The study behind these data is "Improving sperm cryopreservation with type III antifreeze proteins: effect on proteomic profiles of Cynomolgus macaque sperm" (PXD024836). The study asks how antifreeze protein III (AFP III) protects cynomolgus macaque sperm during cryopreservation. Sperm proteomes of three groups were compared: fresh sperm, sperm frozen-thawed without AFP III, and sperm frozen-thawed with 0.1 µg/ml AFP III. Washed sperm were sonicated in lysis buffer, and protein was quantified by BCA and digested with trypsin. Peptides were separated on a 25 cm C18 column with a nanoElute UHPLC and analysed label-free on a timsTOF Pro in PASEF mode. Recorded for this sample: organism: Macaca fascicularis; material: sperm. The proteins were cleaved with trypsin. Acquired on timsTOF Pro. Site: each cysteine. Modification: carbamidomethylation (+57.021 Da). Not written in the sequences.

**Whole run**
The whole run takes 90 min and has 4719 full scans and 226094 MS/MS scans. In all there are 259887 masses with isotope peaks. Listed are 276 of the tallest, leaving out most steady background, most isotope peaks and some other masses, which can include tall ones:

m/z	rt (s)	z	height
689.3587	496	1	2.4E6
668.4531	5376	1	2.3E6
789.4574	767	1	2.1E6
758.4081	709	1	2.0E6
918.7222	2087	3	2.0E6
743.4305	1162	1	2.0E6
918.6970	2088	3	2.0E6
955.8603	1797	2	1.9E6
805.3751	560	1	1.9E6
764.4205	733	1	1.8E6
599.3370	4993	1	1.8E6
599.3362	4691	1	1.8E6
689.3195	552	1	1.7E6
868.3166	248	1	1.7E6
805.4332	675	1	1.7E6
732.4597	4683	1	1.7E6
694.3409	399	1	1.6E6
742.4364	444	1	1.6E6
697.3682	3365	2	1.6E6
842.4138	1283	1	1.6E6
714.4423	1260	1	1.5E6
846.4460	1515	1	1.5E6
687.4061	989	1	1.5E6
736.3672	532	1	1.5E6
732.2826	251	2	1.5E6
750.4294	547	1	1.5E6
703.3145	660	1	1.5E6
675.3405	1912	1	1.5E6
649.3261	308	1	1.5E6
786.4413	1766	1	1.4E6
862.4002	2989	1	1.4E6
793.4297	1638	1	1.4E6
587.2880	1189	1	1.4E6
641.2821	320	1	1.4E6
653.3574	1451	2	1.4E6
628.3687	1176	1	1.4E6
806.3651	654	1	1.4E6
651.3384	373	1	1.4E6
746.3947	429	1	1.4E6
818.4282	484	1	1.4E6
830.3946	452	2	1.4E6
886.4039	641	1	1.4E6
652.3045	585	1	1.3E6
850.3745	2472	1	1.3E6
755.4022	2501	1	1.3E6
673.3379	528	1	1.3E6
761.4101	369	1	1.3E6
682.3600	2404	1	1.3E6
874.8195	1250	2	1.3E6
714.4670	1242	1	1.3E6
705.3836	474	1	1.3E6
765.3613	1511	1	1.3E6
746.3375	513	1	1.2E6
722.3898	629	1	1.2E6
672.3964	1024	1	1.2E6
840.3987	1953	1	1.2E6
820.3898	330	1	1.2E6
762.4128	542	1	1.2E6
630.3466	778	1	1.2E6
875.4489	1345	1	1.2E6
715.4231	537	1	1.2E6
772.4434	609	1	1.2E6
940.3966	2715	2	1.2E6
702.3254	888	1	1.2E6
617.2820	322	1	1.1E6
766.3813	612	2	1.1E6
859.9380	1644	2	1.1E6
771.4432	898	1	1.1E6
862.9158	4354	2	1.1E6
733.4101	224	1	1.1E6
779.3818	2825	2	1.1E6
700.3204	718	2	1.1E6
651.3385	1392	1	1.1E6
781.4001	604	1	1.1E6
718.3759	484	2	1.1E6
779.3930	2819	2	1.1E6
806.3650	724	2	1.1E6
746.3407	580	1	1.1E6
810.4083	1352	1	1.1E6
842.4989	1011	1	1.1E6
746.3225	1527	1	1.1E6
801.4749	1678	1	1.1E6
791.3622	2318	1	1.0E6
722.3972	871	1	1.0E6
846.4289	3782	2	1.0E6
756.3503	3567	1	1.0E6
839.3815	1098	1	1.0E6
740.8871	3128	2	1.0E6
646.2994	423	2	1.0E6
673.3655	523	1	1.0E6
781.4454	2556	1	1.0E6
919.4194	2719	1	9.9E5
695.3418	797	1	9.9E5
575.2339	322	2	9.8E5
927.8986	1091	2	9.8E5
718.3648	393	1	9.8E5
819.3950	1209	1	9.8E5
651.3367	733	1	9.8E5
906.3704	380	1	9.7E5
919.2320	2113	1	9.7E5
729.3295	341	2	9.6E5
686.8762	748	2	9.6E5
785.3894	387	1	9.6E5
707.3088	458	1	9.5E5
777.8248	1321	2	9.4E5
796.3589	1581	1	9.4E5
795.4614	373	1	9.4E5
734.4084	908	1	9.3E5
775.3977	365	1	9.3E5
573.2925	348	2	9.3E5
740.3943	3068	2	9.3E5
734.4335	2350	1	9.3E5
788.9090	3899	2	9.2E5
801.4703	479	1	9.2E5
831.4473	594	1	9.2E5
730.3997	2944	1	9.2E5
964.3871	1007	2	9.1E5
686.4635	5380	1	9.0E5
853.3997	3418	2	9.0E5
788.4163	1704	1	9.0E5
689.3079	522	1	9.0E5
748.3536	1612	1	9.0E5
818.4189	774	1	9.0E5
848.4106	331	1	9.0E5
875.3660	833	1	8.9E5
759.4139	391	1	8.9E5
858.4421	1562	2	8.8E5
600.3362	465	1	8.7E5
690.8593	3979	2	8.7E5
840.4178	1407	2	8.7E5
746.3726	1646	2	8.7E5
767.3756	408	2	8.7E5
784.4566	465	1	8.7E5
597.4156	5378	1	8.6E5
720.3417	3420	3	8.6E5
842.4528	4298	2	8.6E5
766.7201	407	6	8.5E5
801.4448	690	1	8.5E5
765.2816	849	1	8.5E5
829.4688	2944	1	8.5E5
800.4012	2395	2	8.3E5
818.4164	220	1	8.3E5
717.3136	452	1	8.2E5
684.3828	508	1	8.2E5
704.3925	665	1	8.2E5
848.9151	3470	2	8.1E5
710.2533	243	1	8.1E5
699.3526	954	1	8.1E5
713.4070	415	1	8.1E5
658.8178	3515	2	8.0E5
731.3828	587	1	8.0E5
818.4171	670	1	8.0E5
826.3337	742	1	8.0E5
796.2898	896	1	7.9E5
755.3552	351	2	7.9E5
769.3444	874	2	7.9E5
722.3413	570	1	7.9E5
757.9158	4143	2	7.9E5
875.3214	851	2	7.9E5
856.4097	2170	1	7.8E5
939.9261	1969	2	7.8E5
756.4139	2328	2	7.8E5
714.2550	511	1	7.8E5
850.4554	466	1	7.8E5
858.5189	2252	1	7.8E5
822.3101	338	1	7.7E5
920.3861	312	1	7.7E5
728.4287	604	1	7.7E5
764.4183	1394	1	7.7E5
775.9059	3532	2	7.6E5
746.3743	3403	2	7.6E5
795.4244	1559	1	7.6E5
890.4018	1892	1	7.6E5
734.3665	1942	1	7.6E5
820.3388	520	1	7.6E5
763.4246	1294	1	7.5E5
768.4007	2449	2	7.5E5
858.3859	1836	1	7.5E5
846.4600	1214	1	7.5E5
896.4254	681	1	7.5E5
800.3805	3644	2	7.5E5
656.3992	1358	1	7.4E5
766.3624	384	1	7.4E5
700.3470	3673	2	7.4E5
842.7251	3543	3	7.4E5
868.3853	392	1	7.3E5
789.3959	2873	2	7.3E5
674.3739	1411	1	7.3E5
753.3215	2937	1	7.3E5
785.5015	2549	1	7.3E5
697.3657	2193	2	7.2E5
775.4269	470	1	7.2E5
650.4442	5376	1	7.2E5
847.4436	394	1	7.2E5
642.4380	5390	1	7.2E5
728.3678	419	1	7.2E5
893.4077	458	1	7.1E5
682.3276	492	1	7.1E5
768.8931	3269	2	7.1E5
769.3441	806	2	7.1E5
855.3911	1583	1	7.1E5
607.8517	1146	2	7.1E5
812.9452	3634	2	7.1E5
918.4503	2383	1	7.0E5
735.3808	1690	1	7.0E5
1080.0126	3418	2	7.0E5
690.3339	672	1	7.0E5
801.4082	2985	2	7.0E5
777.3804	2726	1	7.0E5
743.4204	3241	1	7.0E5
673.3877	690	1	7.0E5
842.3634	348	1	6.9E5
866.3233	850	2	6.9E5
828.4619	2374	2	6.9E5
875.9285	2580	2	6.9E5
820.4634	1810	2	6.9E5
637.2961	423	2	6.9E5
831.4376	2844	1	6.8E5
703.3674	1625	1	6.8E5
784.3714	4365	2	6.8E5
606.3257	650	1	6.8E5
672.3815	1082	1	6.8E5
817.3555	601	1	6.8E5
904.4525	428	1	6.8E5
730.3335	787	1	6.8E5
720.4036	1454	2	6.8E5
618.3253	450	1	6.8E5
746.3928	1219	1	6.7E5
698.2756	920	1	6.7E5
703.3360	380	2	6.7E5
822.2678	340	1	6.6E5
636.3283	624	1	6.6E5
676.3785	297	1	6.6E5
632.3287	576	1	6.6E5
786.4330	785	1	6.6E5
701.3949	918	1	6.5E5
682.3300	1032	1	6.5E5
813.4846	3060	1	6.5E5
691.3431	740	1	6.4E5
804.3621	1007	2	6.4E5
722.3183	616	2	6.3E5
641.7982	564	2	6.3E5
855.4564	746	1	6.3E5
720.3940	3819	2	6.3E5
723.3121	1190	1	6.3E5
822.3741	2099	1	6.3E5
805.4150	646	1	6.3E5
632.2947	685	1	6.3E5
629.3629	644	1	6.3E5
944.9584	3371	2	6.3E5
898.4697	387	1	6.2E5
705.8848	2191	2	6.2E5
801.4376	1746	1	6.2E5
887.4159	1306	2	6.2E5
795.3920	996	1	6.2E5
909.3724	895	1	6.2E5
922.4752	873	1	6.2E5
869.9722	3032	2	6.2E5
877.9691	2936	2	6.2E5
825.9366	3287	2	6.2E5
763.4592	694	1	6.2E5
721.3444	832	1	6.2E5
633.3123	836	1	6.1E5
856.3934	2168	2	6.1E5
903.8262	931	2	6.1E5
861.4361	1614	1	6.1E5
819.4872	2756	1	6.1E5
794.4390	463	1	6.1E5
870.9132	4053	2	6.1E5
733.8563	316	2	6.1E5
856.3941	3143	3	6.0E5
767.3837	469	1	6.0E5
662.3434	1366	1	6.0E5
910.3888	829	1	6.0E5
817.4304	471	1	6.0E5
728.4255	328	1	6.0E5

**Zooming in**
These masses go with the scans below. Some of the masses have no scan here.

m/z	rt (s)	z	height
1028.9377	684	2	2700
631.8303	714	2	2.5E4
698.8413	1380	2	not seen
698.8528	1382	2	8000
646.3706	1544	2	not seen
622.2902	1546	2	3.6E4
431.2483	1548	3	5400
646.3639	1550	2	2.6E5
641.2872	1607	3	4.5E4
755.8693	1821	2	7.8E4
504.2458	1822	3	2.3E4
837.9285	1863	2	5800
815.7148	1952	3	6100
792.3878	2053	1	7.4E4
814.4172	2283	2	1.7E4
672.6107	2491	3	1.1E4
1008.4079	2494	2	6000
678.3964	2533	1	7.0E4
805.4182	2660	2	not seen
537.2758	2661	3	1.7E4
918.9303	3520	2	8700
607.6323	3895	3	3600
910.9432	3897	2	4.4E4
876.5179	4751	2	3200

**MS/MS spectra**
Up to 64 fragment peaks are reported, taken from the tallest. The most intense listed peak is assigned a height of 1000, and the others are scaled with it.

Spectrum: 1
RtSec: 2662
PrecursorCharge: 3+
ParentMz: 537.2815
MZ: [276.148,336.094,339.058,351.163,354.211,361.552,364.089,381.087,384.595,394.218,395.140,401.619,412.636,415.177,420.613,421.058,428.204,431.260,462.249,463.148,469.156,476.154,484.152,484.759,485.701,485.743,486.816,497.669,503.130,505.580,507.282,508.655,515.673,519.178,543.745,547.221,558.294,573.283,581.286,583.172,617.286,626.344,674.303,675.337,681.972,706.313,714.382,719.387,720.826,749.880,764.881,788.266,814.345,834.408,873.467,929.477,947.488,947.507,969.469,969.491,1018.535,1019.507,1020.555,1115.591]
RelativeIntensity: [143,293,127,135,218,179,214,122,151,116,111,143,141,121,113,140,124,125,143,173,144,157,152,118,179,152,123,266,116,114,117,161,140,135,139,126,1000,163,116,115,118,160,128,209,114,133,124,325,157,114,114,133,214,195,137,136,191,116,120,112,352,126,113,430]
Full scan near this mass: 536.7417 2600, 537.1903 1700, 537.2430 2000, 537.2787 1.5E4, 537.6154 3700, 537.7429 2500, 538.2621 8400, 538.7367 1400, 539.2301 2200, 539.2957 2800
Top candidate: IFSFPAIDKETVDK
Probability: 0.90
Annotated peaks: 462.249 (y4), 558.294 (y10^2), 573.283 (y5-H2O), 675.337 (y12^2), 719.387 (y6), 834.408 (y7), 873.467 (b8-H2O), 929.477 (y8-H2O), 947.507 (y8), 1018.535 (y9), 1115.591 (y10)

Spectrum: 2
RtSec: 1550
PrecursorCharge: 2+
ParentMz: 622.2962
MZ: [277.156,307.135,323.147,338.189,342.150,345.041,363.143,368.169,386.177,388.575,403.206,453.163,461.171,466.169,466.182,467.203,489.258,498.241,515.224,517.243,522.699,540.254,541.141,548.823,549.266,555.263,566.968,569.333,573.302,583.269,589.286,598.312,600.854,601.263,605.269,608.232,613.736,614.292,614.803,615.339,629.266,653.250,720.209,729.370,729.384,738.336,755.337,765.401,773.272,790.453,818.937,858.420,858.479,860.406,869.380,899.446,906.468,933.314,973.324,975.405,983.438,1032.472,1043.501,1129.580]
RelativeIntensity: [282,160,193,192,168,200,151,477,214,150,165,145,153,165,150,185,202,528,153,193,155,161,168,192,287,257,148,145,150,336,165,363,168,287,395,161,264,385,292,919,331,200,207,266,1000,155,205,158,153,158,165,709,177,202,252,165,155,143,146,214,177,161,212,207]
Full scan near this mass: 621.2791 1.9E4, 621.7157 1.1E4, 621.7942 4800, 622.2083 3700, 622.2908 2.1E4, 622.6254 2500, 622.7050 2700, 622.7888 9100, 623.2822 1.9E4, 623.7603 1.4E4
Top candidate: FTHENPLETR
Probability: 0.55
Could also be: none of these (prob. 0.45)
Annotated peaks: 368.169 (b3-H2O), 386.177 (b3), 498.241 (y8^2), 515.224 (b4), 540.254 (y9-NH3^2), 598.312 (y5-NH3), 601.263 (a5), 615.339 (y5), 629.266 (b5), 729.384 (y6), 858.420 (y7)

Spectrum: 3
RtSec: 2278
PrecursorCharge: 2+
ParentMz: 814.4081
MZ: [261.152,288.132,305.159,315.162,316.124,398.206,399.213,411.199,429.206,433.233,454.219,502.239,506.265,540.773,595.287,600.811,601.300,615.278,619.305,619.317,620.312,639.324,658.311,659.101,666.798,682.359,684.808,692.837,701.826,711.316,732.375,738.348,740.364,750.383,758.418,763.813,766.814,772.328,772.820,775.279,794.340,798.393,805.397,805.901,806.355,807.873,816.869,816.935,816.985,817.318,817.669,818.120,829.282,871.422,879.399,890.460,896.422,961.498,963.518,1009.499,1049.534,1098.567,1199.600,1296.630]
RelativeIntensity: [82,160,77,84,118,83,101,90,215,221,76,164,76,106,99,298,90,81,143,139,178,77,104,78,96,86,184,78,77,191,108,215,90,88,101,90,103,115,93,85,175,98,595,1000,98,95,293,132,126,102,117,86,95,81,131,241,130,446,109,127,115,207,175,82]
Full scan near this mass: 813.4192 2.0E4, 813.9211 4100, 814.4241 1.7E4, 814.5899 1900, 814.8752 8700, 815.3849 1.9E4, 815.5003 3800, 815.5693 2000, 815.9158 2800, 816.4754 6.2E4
Top candidate: EWITHATGIWTANK
Probability: 0.99
Annotated peaks: 261.152 (y2), 288.132 (a2), 315.162 (y3-NH3), 316.124 (b2), 411.199 (b3-H2O), 429.206 (b3), 433.233 (y4), 540.773 (y10-H2O^2), 601.300 (y5-H2O), 619.317 (y5), 738.348 (b6), 805.397 (parent-H2O^2), 805.901 (parent-NH3^2), 890.460 (y8), 896.422 (b8), 961.498 (y9), 1009.499 (b9), 1098.567 (y10), 1199.600 (y11), 1296.630 (b11)

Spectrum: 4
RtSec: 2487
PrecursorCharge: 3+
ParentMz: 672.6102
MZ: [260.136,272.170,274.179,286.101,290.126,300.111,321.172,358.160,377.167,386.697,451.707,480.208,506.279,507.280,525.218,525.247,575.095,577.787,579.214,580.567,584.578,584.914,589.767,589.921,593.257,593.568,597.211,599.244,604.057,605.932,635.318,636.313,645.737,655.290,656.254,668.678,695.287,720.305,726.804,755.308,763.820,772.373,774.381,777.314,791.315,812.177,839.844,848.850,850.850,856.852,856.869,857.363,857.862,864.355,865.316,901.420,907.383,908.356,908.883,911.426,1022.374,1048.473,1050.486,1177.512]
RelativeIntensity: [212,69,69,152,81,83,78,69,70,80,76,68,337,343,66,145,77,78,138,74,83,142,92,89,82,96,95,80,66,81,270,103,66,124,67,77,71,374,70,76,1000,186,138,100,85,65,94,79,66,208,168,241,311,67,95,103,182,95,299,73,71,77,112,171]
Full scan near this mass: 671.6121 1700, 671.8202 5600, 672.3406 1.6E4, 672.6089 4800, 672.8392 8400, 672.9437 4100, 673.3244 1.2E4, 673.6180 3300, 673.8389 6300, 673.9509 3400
Top candidate: DSTWSMMEFEHEPHPR
Probability: 0.99
Annotated peaks: 272.170 (y2), 286.101 (b3-H2O), 386.697 (y6^2), 506.279 (y4), 635.318 (y5), 720.305 (y11^2), 755.308 (y12-NH3^2), 763.820 (y12^2), 772.373 (y6), 856.869 (y13^2), 857.363 (y13^2 iso1), 857.862 (y13^2 iso2), 901.420 (y7), 907.383 (y14^2), 1048.473 (y8), 1177.512 (y9)

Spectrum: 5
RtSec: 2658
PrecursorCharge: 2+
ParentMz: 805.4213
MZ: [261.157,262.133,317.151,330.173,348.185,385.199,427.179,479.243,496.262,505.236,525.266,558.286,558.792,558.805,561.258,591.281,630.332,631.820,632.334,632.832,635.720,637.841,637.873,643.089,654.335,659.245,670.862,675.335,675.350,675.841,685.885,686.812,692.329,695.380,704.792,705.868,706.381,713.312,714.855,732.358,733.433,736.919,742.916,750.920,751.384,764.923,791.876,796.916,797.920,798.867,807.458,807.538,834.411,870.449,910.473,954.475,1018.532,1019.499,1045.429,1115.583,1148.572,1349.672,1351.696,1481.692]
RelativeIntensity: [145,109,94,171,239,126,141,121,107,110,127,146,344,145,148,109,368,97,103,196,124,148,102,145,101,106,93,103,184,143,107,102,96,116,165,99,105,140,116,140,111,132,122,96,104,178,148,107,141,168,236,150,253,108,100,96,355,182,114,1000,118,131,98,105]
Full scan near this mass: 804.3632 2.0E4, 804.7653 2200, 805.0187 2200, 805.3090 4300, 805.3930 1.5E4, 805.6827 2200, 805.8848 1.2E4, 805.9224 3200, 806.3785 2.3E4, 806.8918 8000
The same neutral mass as scan 1, at another charge and at about the same time. The peaks in common include that scan's y7, y9, y10 and y12^2.
Top candidate: IFSFPAIDKETVDK
Probability: 0.90
Annotated peaks: 261.157 (b2), 348.185 (b3), 654.335 (int. PAIDKE), 675.350 (y12^2), 834.411 (y7), 1018.532 (y9), 1115.583 (y10), 1349.672 (y12)

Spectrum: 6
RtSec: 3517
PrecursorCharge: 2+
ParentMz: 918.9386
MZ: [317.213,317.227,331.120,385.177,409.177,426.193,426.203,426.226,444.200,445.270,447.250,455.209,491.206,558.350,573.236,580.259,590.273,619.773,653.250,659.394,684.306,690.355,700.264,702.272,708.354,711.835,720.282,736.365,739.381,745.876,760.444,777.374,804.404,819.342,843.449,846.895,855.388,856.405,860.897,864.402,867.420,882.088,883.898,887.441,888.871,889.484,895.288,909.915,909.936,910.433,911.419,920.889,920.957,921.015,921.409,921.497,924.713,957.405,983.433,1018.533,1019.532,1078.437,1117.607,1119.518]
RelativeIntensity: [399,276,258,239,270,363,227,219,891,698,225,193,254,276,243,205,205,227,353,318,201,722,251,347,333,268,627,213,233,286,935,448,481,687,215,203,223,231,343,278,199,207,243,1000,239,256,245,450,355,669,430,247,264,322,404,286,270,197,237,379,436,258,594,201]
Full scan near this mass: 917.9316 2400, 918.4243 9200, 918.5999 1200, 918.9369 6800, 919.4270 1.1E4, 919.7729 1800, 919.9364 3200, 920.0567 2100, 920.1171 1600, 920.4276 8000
Top candidate: NDTLEM[+15.9949]VEETTLQGLK
Probability: 0.99
Annotated peaks: 317.213 (y3), 331.120 (b3), 426.193 (b4-H2O), 444.200 (b4), 445.270 (y4), 491.206 (int. TLEM[+15.9949]), 558.350 (y5), 573.236 (b5), 659.394 (y6), 702.272 (b6-H2O), 720.282 (b6), 760.444 (y7), 804.404 (y14^2), 819.342 (b7), 889.484 (y8), 909.936 (parent-H2O^2), 910.433 (parent-NH3^2), 1018.533 (y9), 1019.532 (y9 iso1), 1117.607 (y10)

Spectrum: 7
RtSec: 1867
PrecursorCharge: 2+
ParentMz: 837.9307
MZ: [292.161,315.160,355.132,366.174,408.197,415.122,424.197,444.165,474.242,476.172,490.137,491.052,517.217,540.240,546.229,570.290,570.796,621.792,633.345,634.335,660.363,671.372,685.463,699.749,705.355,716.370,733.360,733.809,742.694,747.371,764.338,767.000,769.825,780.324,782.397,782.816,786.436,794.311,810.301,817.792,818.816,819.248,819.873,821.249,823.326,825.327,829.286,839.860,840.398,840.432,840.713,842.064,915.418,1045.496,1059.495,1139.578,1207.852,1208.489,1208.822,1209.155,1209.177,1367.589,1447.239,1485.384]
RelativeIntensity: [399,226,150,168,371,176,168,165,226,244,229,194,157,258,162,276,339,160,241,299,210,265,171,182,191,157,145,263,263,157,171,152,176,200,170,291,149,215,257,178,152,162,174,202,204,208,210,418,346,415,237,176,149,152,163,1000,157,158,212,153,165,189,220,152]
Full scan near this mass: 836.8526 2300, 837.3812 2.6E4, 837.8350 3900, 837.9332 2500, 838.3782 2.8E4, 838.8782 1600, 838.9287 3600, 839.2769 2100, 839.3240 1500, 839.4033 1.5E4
Top candidate: LMYKPPPTMEIQAR
Probability: 0.50
Could also be: none of these (prob. 0.50)
Annotated peaks: 408.197 (b3), 570.290 (y10^2), 570.796 (y10^2 iso1), 633.345 (b5), 634.335 (y11^2), 747.371 (y6), 1139.578 (y10)

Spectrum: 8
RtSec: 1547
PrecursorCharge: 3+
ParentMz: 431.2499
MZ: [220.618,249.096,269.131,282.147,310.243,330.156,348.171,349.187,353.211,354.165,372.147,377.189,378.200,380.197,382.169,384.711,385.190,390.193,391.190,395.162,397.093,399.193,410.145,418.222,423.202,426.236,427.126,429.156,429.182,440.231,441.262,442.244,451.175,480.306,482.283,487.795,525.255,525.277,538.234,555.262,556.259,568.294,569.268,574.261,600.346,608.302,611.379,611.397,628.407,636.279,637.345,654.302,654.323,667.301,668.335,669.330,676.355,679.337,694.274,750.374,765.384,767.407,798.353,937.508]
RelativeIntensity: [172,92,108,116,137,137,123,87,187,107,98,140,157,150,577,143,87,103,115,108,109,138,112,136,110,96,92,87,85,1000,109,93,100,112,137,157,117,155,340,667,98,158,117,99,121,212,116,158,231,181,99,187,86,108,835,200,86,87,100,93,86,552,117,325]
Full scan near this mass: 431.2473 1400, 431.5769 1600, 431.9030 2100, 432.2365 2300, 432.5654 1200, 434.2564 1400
Top candidate: LIQGLVLDHGAR
Probability: 0.90
Annotated peaks: 220.618 (y4^2), 269.131 (y5-H2O^2), 423.202 (y4-NH3), 440.231 (y4), 441.262 (int. LVLD), 538.234 (y5-NH3), 555.262 (y5), 668.335 (y6), 750.374 (y7-NH3), 767.407 (y7), 937.508 (y9)

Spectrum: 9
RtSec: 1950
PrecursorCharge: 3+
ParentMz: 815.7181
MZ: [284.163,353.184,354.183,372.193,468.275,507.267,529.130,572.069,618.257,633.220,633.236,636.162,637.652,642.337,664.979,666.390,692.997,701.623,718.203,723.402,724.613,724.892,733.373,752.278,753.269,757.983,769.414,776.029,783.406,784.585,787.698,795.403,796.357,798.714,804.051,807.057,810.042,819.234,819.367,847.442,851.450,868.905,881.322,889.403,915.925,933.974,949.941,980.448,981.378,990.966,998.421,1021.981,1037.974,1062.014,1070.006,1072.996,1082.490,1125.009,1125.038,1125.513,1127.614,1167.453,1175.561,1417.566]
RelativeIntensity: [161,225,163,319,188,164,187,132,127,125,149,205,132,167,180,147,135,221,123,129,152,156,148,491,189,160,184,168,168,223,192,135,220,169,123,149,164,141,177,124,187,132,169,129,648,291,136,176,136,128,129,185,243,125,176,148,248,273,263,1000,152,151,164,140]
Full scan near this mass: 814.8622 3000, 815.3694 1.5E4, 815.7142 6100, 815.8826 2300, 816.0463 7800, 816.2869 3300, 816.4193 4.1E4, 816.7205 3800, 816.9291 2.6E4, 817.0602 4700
Top candidate: PVSSPFPTKPLEGQVEGDSGECK
Probability: 0.85
Could also be: none of these (prob. 0.15)
Annotated peaks: 284.163 (b3), 353.184 (b4-H2O), 468.275 (int. KPLE), 733.373 (b14^2), 752.278 (y7), 795.403 (b8-H2O), 810.042 (parent-NH3^3), 847.442 (b16^2), 881.322 (y8), 915.925 (y17^2), 980.448 (y18-H2O^2), 1037.974 (y19^2), 1070.006 (b21^2), 1072.996 (y20-NH3^2), 1125.009 (y21^2)

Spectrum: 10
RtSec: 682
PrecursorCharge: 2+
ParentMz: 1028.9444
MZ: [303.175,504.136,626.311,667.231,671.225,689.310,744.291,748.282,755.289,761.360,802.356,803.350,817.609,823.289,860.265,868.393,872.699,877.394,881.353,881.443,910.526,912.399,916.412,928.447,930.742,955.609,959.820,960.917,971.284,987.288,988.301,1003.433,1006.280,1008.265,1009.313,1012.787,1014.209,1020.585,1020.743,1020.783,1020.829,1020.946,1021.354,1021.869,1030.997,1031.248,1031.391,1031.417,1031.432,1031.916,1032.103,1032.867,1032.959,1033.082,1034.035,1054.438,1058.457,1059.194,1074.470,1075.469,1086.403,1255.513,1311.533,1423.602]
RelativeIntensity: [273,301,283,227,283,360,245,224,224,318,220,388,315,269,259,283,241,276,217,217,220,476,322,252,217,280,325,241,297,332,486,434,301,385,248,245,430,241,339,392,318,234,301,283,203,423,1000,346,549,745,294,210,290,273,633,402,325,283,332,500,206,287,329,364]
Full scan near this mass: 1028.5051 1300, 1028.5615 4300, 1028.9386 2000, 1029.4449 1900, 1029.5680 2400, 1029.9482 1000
Top candidate: HLLCTNEDASNPASEDQR
Probability: 0.90
Annotated peaks: 303.175 (y2), 802.356 (y7), 868.393 (b7), 916.412 (y8), 1003.433 (y9), 1054.438 (b9), 1074.470 (y10), 1255.513 (b11), 1423.602 (b13)

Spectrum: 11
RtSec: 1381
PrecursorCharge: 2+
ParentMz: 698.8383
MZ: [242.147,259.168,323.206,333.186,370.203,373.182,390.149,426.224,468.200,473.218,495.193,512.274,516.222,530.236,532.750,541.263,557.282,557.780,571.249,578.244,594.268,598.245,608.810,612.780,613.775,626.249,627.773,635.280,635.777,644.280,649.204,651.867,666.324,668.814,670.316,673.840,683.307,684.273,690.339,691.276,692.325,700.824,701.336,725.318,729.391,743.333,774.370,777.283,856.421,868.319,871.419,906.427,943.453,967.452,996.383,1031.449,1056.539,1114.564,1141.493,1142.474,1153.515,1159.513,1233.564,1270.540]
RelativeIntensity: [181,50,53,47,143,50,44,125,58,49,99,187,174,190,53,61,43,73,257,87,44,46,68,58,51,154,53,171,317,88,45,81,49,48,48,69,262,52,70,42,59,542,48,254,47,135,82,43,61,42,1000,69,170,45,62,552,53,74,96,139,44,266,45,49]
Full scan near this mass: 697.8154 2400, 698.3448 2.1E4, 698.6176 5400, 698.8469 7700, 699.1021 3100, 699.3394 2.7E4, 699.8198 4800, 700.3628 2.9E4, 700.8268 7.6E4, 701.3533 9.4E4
Top candidate: GPEGLSIHDGTWK
Probability: 0.90
Annotated peaks: 333.186 (y2), 473.218 (b10-H2O^2), 532.750 (b11^2), 541.263 (b6), 557.282 (y10^2), 670.316 (y12^2), 690.339 (parent-NH3^2), 725.318 (y6-H2O), 743.333 (y6), 856.421 (y7), 906.427 (b9), 943.453 (y8), 1056.539 (y9)

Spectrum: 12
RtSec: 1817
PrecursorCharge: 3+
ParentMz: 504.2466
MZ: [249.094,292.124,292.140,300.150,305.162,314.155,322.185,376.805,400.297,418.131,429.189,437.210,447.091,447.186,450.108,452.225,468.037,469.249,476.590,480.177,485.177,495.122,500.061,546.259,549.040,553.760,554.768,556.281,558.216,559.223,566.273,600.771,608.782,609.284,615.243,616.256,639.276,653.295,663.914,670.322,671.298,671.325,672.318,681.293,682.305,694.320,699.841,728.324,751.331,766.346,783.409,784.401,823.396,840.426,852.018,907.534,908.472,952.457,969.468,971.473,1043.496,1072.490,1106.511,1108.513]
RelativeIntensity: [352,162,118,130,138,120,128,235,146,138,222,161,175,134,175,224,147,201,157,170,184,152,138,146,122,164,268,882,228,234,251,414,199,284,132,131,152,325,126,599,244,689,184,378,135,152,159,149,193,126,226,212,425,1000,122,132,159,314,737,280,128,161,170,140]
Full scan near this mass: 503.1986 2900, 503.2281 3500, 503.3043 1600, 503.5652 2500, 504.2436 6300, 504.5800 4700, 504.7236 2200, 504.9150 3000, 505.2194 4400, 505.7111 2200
Top candidate: IYQHEGINSFFR
Probability: 0.99
Annotated peaks: 292.124 (int. YQ), 300.150 (int. EGI), 305.162 (y2-NH3), 322.185 (y2), 437.210 (int. HEGI), 452.225 (y3-NH3), 469.249 (y3), 553.760 (y9^2), 556.281 (y4), 608.782 (y10-H2O^2), 609.284 (y10-NH3^2), 653.295 (b5-H2O), 670.322 (y5), 671.298 (b5), 728.324 (b6), 783.409 (y6), 823.396 (b7-H2O), 840.426 (y7), 952.457 (y8-NH3), 969.468 (y8), 1106.511 (y9)

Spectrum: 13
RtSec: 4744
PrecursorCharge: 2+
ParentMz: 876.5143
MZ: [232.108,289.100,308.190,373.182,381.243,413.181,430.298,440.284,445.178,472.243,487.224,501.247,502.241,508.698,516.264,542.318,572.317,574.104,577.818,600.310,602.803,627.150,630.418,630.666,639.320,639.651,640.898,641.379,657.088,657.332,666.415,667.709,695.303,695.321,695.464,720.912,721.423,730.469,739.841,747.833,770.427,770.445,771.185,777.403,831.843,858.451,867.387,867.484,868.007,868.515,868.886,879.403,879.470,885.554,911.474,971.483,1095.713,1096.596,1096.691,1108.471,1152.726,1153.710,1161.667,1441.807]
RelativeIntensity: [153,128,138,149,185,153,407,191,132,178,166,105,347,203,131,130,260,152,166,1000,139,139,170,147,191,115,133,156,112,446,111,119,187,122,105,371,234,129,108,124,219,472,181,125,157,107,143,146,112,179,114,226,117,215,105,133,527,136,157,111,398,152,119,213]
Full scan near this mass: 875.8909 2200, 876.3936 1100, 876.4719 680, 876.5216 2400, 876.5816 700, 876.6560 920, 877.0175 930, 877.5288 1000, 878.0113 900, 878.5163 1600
Top candidate: VLVCGAGPIGVVSLLVAK
Probability: 0.90
Annotated peaks: 430.298 (y4), 572.317 (a6), 600.310 (b6), 630.418 (y6), 639.320 (b7-H2O), 640.898 (y14^2), 657.332 (b7), 720.912 (y15^2), 770.445 (y16^2), 867.484 (b9), 868.007 (parent-NH3^2), 868.515 (parent-NH3^2 iso1), 885.554 (y9), 1095.713 (y11), 1152.726 (y12)

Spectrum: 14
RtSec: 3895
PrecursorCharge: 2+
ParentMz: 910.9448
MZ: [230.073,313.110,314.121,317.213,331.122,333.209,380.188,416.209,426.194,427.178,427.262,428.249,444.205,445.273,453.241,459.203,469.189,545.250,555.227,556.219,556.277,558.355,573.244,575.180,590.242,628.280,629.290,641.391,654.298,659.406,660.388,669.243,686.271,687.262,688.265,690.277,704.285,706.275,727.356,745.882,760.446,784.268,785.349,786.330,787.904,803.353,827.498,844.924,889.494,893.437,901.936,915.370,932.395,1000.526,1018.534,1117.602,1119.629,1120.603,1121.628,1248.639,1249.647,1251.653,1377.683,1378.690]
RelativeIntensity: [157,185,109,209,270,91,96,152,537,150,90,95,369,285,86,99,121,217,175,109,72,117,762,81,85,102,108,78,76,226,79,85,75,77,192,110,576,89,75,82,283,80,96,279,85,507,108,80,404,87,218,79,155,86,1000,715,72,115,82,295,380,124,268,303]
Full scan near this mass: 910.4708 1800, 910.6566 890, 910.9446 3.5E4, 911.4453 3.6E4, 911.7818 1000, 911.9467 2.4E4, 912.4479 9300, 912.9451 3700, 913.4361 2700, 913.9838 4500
Compared with scan 6, this peptide measures about 15.99 Da lighter. Shared peaks include scan 6's y3, y4, y5, y6, y7, y8, y9 and y10. Moved by the same mass: that scan's b6 to 704.285, b7 to 803.353.
Top candidate: NDTLEMVEETTLQGLK
Probability: 0.99
Annotated peaks: 230.073 (b2), 313.110 (b3-H2O), 317.213 (y3), 331.122 (b3), 416.209 (a4), 426.194 (b4-H2O), 427.178 (b4-NH3), 427.262 (y4-H2O), 428.249 (y4-NH3), 444.205 (b4), 445.273 (y4), 459.203 (int. DTLE), 545.250 (a5), 556.219 (b5-NH3), 558.355 (y5), 573.244 (b5), 641.391 (y6-H2O), 659.406 (y6), 686.271 (b6-H2O), 687.262 (b6-NH3), 704.285 (b6), 745.882 (y13^2), 760.446 (y7), 785.349 (b7-H2O), 786.330 (b7-NH3), 787.904 (y14-NH3^2), 803.353 (b7), 844.924 (y15-H2O^2), 889.494 (y8), 901.936 (parent-H2O^2), 915.370 (b8-NH3), 932.395 (b8), 1000.526 (y9-H2O), 1018.534 (y9), 1117.602 (y10), 1248.639 (y11), 1249.647 (y11 iso1), 1377.683 (y12), 1378.690 (y12 iso1)

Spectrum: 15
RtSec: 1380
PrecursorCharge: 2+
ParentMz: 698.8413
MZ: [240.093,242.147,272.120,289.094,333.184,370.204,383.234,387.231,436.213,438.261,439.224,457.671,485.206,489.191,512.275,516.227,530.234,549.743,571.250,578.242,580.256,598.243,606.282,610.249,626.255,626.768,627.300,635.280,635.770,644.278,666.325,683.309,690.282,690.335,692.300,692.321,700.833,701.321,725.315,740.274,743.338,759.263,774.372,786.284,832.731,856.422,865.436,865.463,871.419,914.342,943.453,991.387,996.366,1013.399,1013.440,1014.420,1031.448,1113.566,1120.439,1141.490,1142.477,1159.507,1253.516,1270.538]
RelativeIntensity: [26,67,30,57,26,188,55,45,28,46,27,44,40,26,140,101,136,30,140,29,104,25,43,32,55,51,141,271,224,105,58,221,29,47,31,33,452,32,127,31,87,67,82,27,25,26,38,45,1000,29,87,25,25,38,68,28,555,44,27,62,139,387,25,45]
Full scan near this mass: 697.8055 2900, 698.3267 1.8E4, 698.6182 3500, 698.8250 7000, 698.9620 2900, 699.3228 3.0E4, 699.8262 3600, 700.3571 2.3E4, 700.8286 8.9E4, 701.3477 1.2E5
The same precursor as scan 11 and at about the same time. Recurring here: that scan's y6, y7 and y8.
Top candidate: GPEGLSIHDGTWK
Probability: 0.80
Could also be: none of these (prob. 0.20)
Annotated peaks: 436.213 (b5-H2O), 606.282 (y5), 743.338 (y6), 856.422 (y7), 943.453 (y8), 1113.566 (y10)

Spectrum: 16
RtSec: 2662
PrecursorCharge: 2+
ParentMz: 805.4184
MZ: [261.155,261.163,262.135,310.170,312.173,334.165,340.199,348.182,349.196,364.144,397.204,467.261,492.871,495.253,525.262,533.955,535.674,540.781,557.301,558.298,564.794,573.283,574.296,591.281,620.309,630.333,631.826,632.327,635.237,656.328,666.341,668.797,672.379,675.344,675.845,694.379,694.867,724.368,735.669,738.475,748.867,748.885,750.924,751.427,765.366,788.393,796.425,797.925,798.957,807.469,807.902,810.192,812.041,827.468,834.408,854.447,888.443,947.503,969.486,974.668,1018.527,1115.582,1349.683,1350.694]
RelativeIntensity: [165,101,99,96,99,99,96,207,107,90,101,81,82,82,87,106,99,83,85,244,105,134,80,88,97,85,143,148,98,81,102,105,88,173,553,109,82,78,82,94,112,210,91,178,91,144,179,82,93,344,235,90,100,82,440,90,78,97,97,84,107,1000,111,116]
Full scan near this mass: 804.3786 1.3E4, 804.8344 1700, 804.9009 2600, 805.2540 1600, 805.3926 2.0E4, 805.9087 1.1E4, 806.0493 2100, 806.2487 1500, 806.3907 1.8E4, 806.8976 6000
The same neutral mass as scan 1, at another charge and at about the same time. Recurring here: that scan's y7, y8, y9, y10, y10^2 and y12^2.
Top candidate: IFSFPAIDKETVDK
Probability: 0.99
Annotated peaks: 261.163 (b2), 262.135 (y2), 348.182 (b3), 397.204 (int. PAID), 467.261 (a4), 495.253 (b4), 558.298 (y10^2), 573.283 (y5-H2O), 574.296 (b5-H2O), 591.281 (y5), 631.826 (y11^2), 632.327 (y11^2 iso1), 666.341 (b12-NH3^2), 675.344 (y12^2), 748.885 (y13^2), 796.425 (parent-H2O^2), 834.408 (y7), 947.503 (y8), 1018.527 (y9), 1115.582 (y10), 1349.683 (y12), 1350.694 (y12 iso1)

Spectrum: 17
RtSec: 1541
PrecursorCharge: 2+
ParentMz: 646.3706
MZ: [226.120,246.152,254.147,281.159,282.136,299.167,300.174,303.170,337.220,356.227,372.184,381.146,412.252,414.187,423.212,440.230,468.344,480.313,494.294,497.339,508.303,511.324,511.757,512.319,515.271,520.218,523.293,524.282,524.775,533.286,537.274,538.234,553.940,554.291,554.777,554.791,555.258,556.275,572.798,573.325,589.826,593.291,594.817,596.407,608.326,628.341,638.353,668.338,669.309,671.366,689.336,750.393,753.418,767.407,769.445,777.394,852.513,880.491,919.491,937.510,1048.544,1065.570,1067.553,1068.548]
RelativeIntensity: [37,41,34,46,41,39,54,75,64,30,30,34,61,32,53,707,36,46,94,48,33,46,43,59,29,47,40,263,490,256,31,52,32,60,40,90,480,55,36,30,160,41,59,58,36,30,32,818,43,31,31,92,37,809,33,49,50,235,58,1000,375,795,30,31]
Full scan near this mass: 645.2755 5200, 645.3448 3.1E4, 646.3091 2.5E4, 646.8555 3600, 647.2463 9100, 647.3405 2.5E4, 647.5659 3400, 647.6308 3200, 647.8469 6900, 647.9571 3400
The same neutral mass as scan 8, in a different charge state and at about the same time. Recurring here: scan 8's y4, y5, y6, y7 and y9.
Top candidate: LIQGLVLDHGAR
Probability: 0.99
Annotated peaks: 246.152 (y2), 299.167 (int. IQG), 303.170 (y3), 337.220 (b3-H2O), 381.146 (int. DHGA), 412.252 (b4), 440.230 (y4), 508.303 (b5-NH3), 524.282 (y10-H2O^2), 524.775 (y10-NH3^2), 533.286 (y10^2), 538.234 (y5-NH3), 555.258 (y5), 589.826 (y11^2), 668.338 (y6), 767.407 (y7), 852.513 (b8), 880.491 (y8), 919.491 (y9-H2O), 937.510 (y9), 1048.544 (y10-NH3), 1065.570 (y10)

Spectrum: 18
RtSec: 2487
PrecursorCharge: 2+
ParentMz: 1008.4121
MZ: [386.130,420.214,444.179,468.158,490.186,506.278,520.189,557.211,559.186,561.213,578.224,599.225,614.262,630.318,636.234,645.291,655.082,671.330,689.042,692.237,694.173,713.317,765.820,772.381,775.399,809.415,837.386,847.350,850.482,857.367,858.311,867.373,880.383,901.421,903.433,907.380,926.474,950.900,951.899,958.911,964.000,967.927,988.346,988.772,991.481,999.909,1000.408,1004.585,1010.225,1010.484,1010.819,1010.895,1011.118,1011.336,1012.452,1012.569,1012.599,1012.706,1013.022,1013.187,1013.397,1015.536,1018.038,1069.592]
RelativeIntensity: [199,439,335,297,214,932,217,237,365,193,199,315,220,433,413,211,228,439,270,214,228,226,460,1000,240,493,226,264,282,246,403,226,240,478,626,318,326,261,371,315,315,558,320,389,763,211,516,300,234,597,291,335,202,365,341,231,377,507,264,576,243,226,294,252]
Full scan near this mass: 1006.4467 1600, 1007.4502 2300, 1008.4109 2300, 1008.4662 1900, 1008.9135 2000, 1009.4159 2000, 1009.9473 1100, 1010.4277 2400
The same neutral mass as scan 4, in a different charge state and at about the same time. Shared peaks include that scan's y4, y6, y7 and y14^2.
Top candidate: DSTWSMMEFEHEPHPR
Probability: 0.85
Could also be: none of these (prob. 0.15)
Annotated peaks: 490.186 (b4), 506.278 (y4), 772.381 (y6), 901.421 (y7), 907.380 (y14^2), 950.900 (y15^2), 999.909 (parent-NH3^2)

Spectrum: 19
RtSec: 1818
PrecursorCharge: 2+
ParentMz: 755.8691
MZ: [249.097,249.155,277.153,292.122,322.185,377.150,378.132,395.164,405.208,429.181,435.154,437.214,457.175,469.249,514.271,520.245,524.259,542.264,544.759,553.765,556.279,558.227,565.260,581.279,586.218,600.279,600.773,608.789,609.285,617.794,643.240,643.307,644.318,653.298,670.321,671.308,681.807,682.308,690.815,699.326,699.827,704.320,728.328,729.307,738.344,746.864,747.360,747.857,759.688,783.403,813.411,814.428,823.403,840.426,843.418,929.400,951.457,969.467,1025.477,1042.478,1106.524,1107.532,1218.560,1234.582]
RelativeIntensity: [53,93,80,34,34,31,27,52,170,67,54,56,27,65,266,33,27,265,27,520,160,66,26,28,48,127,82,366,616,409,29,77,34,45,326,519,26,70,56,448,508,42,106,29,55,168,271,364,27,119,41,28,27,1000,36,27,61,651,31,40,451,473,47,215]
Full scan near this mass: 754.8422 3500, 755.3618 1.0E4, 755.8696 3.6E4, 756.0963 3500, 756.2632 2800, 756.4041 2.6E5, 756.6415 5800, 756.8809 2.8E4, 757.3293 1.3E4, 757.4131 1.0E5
Same neutral mass as scan 12, at another charge and at about the same time. The peaks in common include that scan's y3, y4, y5, y6, y7, y8, y9 and y9^2.
Top candidate: IYQHEGINSFFR
Probability: 0.99
Annotated peaks: 249.155 (a2), 277.153 (b2), 322.185 (y2), 377.150 (int. QHE-H2O), 395.164 (int. QHE), 405.208 (b3), 429.181 (int. YQH), 469.249 (y3), 514.271 (a4), 524.259 (b4-H2O), 542.264 (b4), 544.759 (y9-H2O^2), 553.765 (y9^2), 556.279 (y4), 558.227 (int. YQHE), 608.789 (y10-H2O^2), 609.285 (y10-NH3^2), 617.794 (y10^2), 653.298 (b5-H2O), 670.321 (y5), 671.308 (b5), 690.815 (y11-NH3^2), 699.326 (y11^2), 699.827 (y11^2 iso1), 728.328 (b6), 746.864 (parent-H2O^2), 747.360 (parent-NH3^2), 747.857 (parent-NH3^2 iso1), 783.403 (y6), 823.403 (b7-H2O), 840.426 (y7), 951.457 (y8-H2O), 969.467 (y8), 1042.478 (b9), 1106.524 (y9), 1107.532 (y9 iso1), 1234.582 (y10)

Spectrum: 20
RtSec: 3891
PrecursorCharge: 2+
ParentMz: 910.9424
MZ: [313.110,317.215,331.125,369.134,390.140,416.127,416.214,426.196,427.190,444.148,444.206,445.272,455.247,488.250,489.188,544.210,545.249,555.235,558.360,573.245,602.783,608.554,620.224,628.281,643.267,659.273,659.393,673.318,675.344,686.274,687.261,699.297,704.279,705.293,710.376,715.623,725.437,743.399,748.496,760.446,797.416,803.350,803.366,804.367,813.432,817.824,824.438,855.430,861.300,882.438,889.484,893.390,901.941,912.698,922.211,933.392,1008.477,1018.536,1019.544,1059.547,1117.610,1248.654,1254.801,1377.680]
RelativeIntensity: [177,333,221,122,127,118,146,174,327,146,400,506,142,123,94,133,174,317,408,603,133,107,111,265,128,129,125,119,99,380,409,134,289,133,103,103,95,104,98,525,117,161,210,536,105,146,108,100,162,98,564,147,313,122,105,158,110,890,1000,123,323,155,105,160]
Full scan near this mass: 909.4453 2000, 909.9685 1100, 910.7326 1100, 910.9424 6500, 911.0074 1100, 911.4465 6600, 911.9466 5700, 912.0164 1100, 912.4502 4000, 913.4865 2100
The same precursor as scan 14 and at about the same time. Shared peaks include that scan's y5, y6, y7, y8, y9, y10, y11 and y12.
Top candidate: NDTLEMVEETTLQGLK
Probability: 0.99
Annotated peaks: 313.110 (b3-H2O), 317.215 (y3), 331.125 (b3), 426.196 (b4-H2O), 427.190 (b4-NH3), 444.206 (b4), 445.272 (y4), 545.249 (a5), 555.235 (b5-H2O), 558.360 (y5), 573.245 (b5), 659.393 (y6), 686.274 (b6-H2O), 687.261 (b6-NH3), 704.279 (b6), 760.446 (y7), 803.366 (b7), 889.484 (y8), 901.941 (parent-H2O^2), 1018.536 (y9), 1019.544 (y9 iso1), 1117.610 (y10), 1248.654 (y11), 1377.680 (y12)

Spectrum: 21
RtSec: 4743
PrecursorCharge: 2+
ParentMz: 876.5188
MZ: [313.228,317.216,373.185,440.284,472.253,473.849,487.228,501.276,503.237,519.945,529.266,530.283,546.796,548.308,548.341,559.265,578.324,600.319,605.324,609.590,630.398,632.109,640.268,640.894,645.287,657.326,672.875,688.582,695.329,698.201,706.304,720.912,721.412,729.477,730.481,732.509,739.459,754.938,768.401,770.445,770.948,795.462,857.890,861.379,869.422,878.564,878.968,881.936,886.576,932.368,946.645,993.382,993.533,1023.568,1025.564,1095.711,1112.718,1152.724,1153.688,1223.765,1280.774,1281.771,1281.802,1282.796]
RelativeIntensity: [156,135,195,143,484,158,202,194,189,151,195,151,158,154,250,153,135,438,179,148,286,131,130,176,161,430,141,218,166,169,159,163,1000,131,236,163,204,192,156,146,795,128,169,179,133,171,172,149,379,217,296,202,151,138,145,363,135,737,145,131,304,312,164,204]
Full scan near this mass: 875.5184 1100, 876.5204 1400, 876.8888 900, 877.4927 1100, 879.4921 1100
Same precursor as scan 13 and at about the same time. Shared peaks include scan 13's b6, b7, y11, y12, y14^2, y15^2 and y16^2.
Top candidate: VLVCGAGPIGVVSLLVAK
Probability: 0.90
Annotated peaks: 317.216 (y3), 373.185 (int. LVC), 472.253 (b4), 600.319 (b6), 640.894 (y14^2), 657.326 (b7), 720.912 (y15^2), 729.477 (y7), 770.445 (y16^2), 1023.568 (b11), 1095.711 (y11), 1152.724 (y12), 1223.765 (y13), 1280.774 (y14), 1281.771 (y14 iso1)

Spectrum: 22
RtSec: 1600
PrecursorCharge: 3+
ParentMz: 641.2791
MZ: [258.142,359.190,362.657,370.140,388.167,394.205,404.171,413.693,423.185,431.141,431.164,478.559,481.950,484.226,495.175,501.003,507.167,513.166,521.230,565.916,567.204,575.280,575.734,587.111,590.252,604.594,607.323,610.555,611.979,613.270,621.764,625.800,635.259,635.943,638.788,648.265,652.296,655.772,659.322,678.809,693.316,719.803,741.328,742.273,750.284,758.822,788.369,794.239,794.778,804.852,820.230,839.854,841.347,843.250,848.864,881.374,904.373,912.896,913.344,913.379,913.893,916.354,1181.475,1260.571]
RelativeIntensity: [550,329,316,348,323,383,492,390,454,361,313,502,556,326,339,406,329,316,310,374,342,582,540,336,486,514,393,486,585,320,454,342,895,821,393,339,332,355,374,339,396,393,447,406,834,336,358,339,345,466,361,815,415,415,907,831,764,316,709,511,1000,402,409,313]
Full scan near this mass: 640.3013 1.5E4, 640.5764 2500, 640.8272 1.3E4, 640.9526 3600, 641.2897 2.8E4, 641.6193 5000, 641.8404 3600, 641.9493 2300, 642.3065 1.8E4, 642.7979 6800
Top candidate: PESGLQEHYSNLCMEK
Probability: 0.45
Could also be: PESGIQEHYSNLCMEK (prob. 0.45)
Annotated peaks for the leading candidate: 258.142 (y2-H2O), 521.230 (b9^2), 565.916 (y14^3), 621.764 (b11^2), 655.772 (y10^2), 719.803 (y11^2), 741.328 (b7), 804.852 (y13^2), 839.854 (y14-NH3^2), 881.374 (y7), 904.373 (y15-NH3^2), 912.896 (y15^2)

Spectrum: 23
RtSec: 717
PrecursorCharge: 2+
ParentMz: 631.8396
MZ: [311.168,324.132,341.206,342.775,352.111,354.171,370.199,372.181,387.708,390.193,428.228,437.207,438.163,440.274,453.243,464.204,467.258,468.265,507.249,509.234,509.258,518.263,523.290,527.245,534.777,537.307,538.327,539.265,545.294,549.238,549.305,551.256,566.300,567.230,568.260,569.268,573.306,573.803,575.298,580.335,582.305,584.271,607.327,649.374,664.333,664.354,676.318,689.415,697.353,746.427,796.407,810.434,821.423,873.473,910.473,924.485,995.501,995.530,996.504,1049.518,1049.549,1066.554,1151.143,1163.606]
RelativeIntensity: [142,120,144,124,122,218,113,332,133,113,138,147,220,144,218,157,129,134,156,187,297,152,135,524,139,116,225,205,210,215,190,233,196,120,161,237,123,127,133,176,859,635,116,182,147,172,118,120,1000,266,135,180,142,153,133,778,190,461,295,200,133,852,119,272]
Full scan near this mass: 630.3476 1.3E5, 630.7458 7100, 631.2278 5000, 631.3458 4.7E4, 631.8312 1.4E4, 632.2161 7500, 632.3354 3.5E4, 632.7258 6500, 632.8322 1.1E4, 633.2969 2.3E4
Top candidate: VPAANILGHENK
Probability: 0.99
Annotated peaks: 354.171 (int. PAAN), 372.181 (y3-H2O), 390.193 (y3), 437.207 (int. LGHE), 453.243 (b5), 467.258 (int. PAANI), 509.234 (y4-H2O), 527.245 (y4), 549.305 (b6-NH3), 573.306 (y11-H2O^2), 573.803 (y11-H2O^2 iso1), 580.335 (int. PAANIL), 582.305 (y11^2), 584.271 (y5), 697.353 (y6), 810.434 (y7), 873.473 (b9), 924.485 (y8), 995.530 (y9), 1049.518 (y10-NH3), 1066.554 (y10), 1163.606 (y11)

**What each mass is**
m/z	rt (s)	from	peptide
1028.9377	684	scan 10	HLLCTNEDASNPASEDQR
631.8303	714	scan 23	VPAANILGHENK
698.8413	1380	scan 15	GPEGLSIHDGTWK (uncertain)
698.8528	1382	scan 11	GPEGLSIHDGTWK
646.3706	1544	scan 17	LIQGLVLDHGAR
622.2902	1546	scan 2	FTHENPLETR (uncertain)
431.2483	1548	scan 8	LIQGLVLDHGAR
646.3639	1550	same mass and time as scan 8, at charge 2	LIQGLVLDHGAR
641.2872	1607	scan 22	PESGLQEHYSNLCMEK (I or L uncertain)
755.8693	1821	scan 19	IYQHEGINSFFR
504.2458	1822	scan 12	IYQHEGINSFFR
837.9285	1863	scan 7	LMYKPPPTMEIQAR (only a guess)
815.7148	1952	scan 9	PVSSPFPTKPLEGQVEGDSGECK
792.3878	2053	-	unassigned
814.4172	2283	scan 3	EWITHATGIWTANK
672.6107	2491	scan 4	DSTWSMMEFEHEPHPR
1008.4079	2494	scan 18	DSTWSMMEFEHEPHPR
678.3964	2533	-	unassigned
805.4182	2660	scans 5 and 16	IFSFPAIDKETVDK
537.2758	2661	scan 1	IFSFPAIDKETVDK
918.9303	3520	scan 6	NDTLEM[+15.9949]VEETTLQGLK
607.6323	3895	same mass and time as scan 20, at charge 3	NDTLEMVEETTLQGLK
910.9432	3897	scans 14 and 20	NDTLEMVEETTLQGLK
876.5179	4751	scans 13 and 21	VLVCGAGPIGVVSLLVAK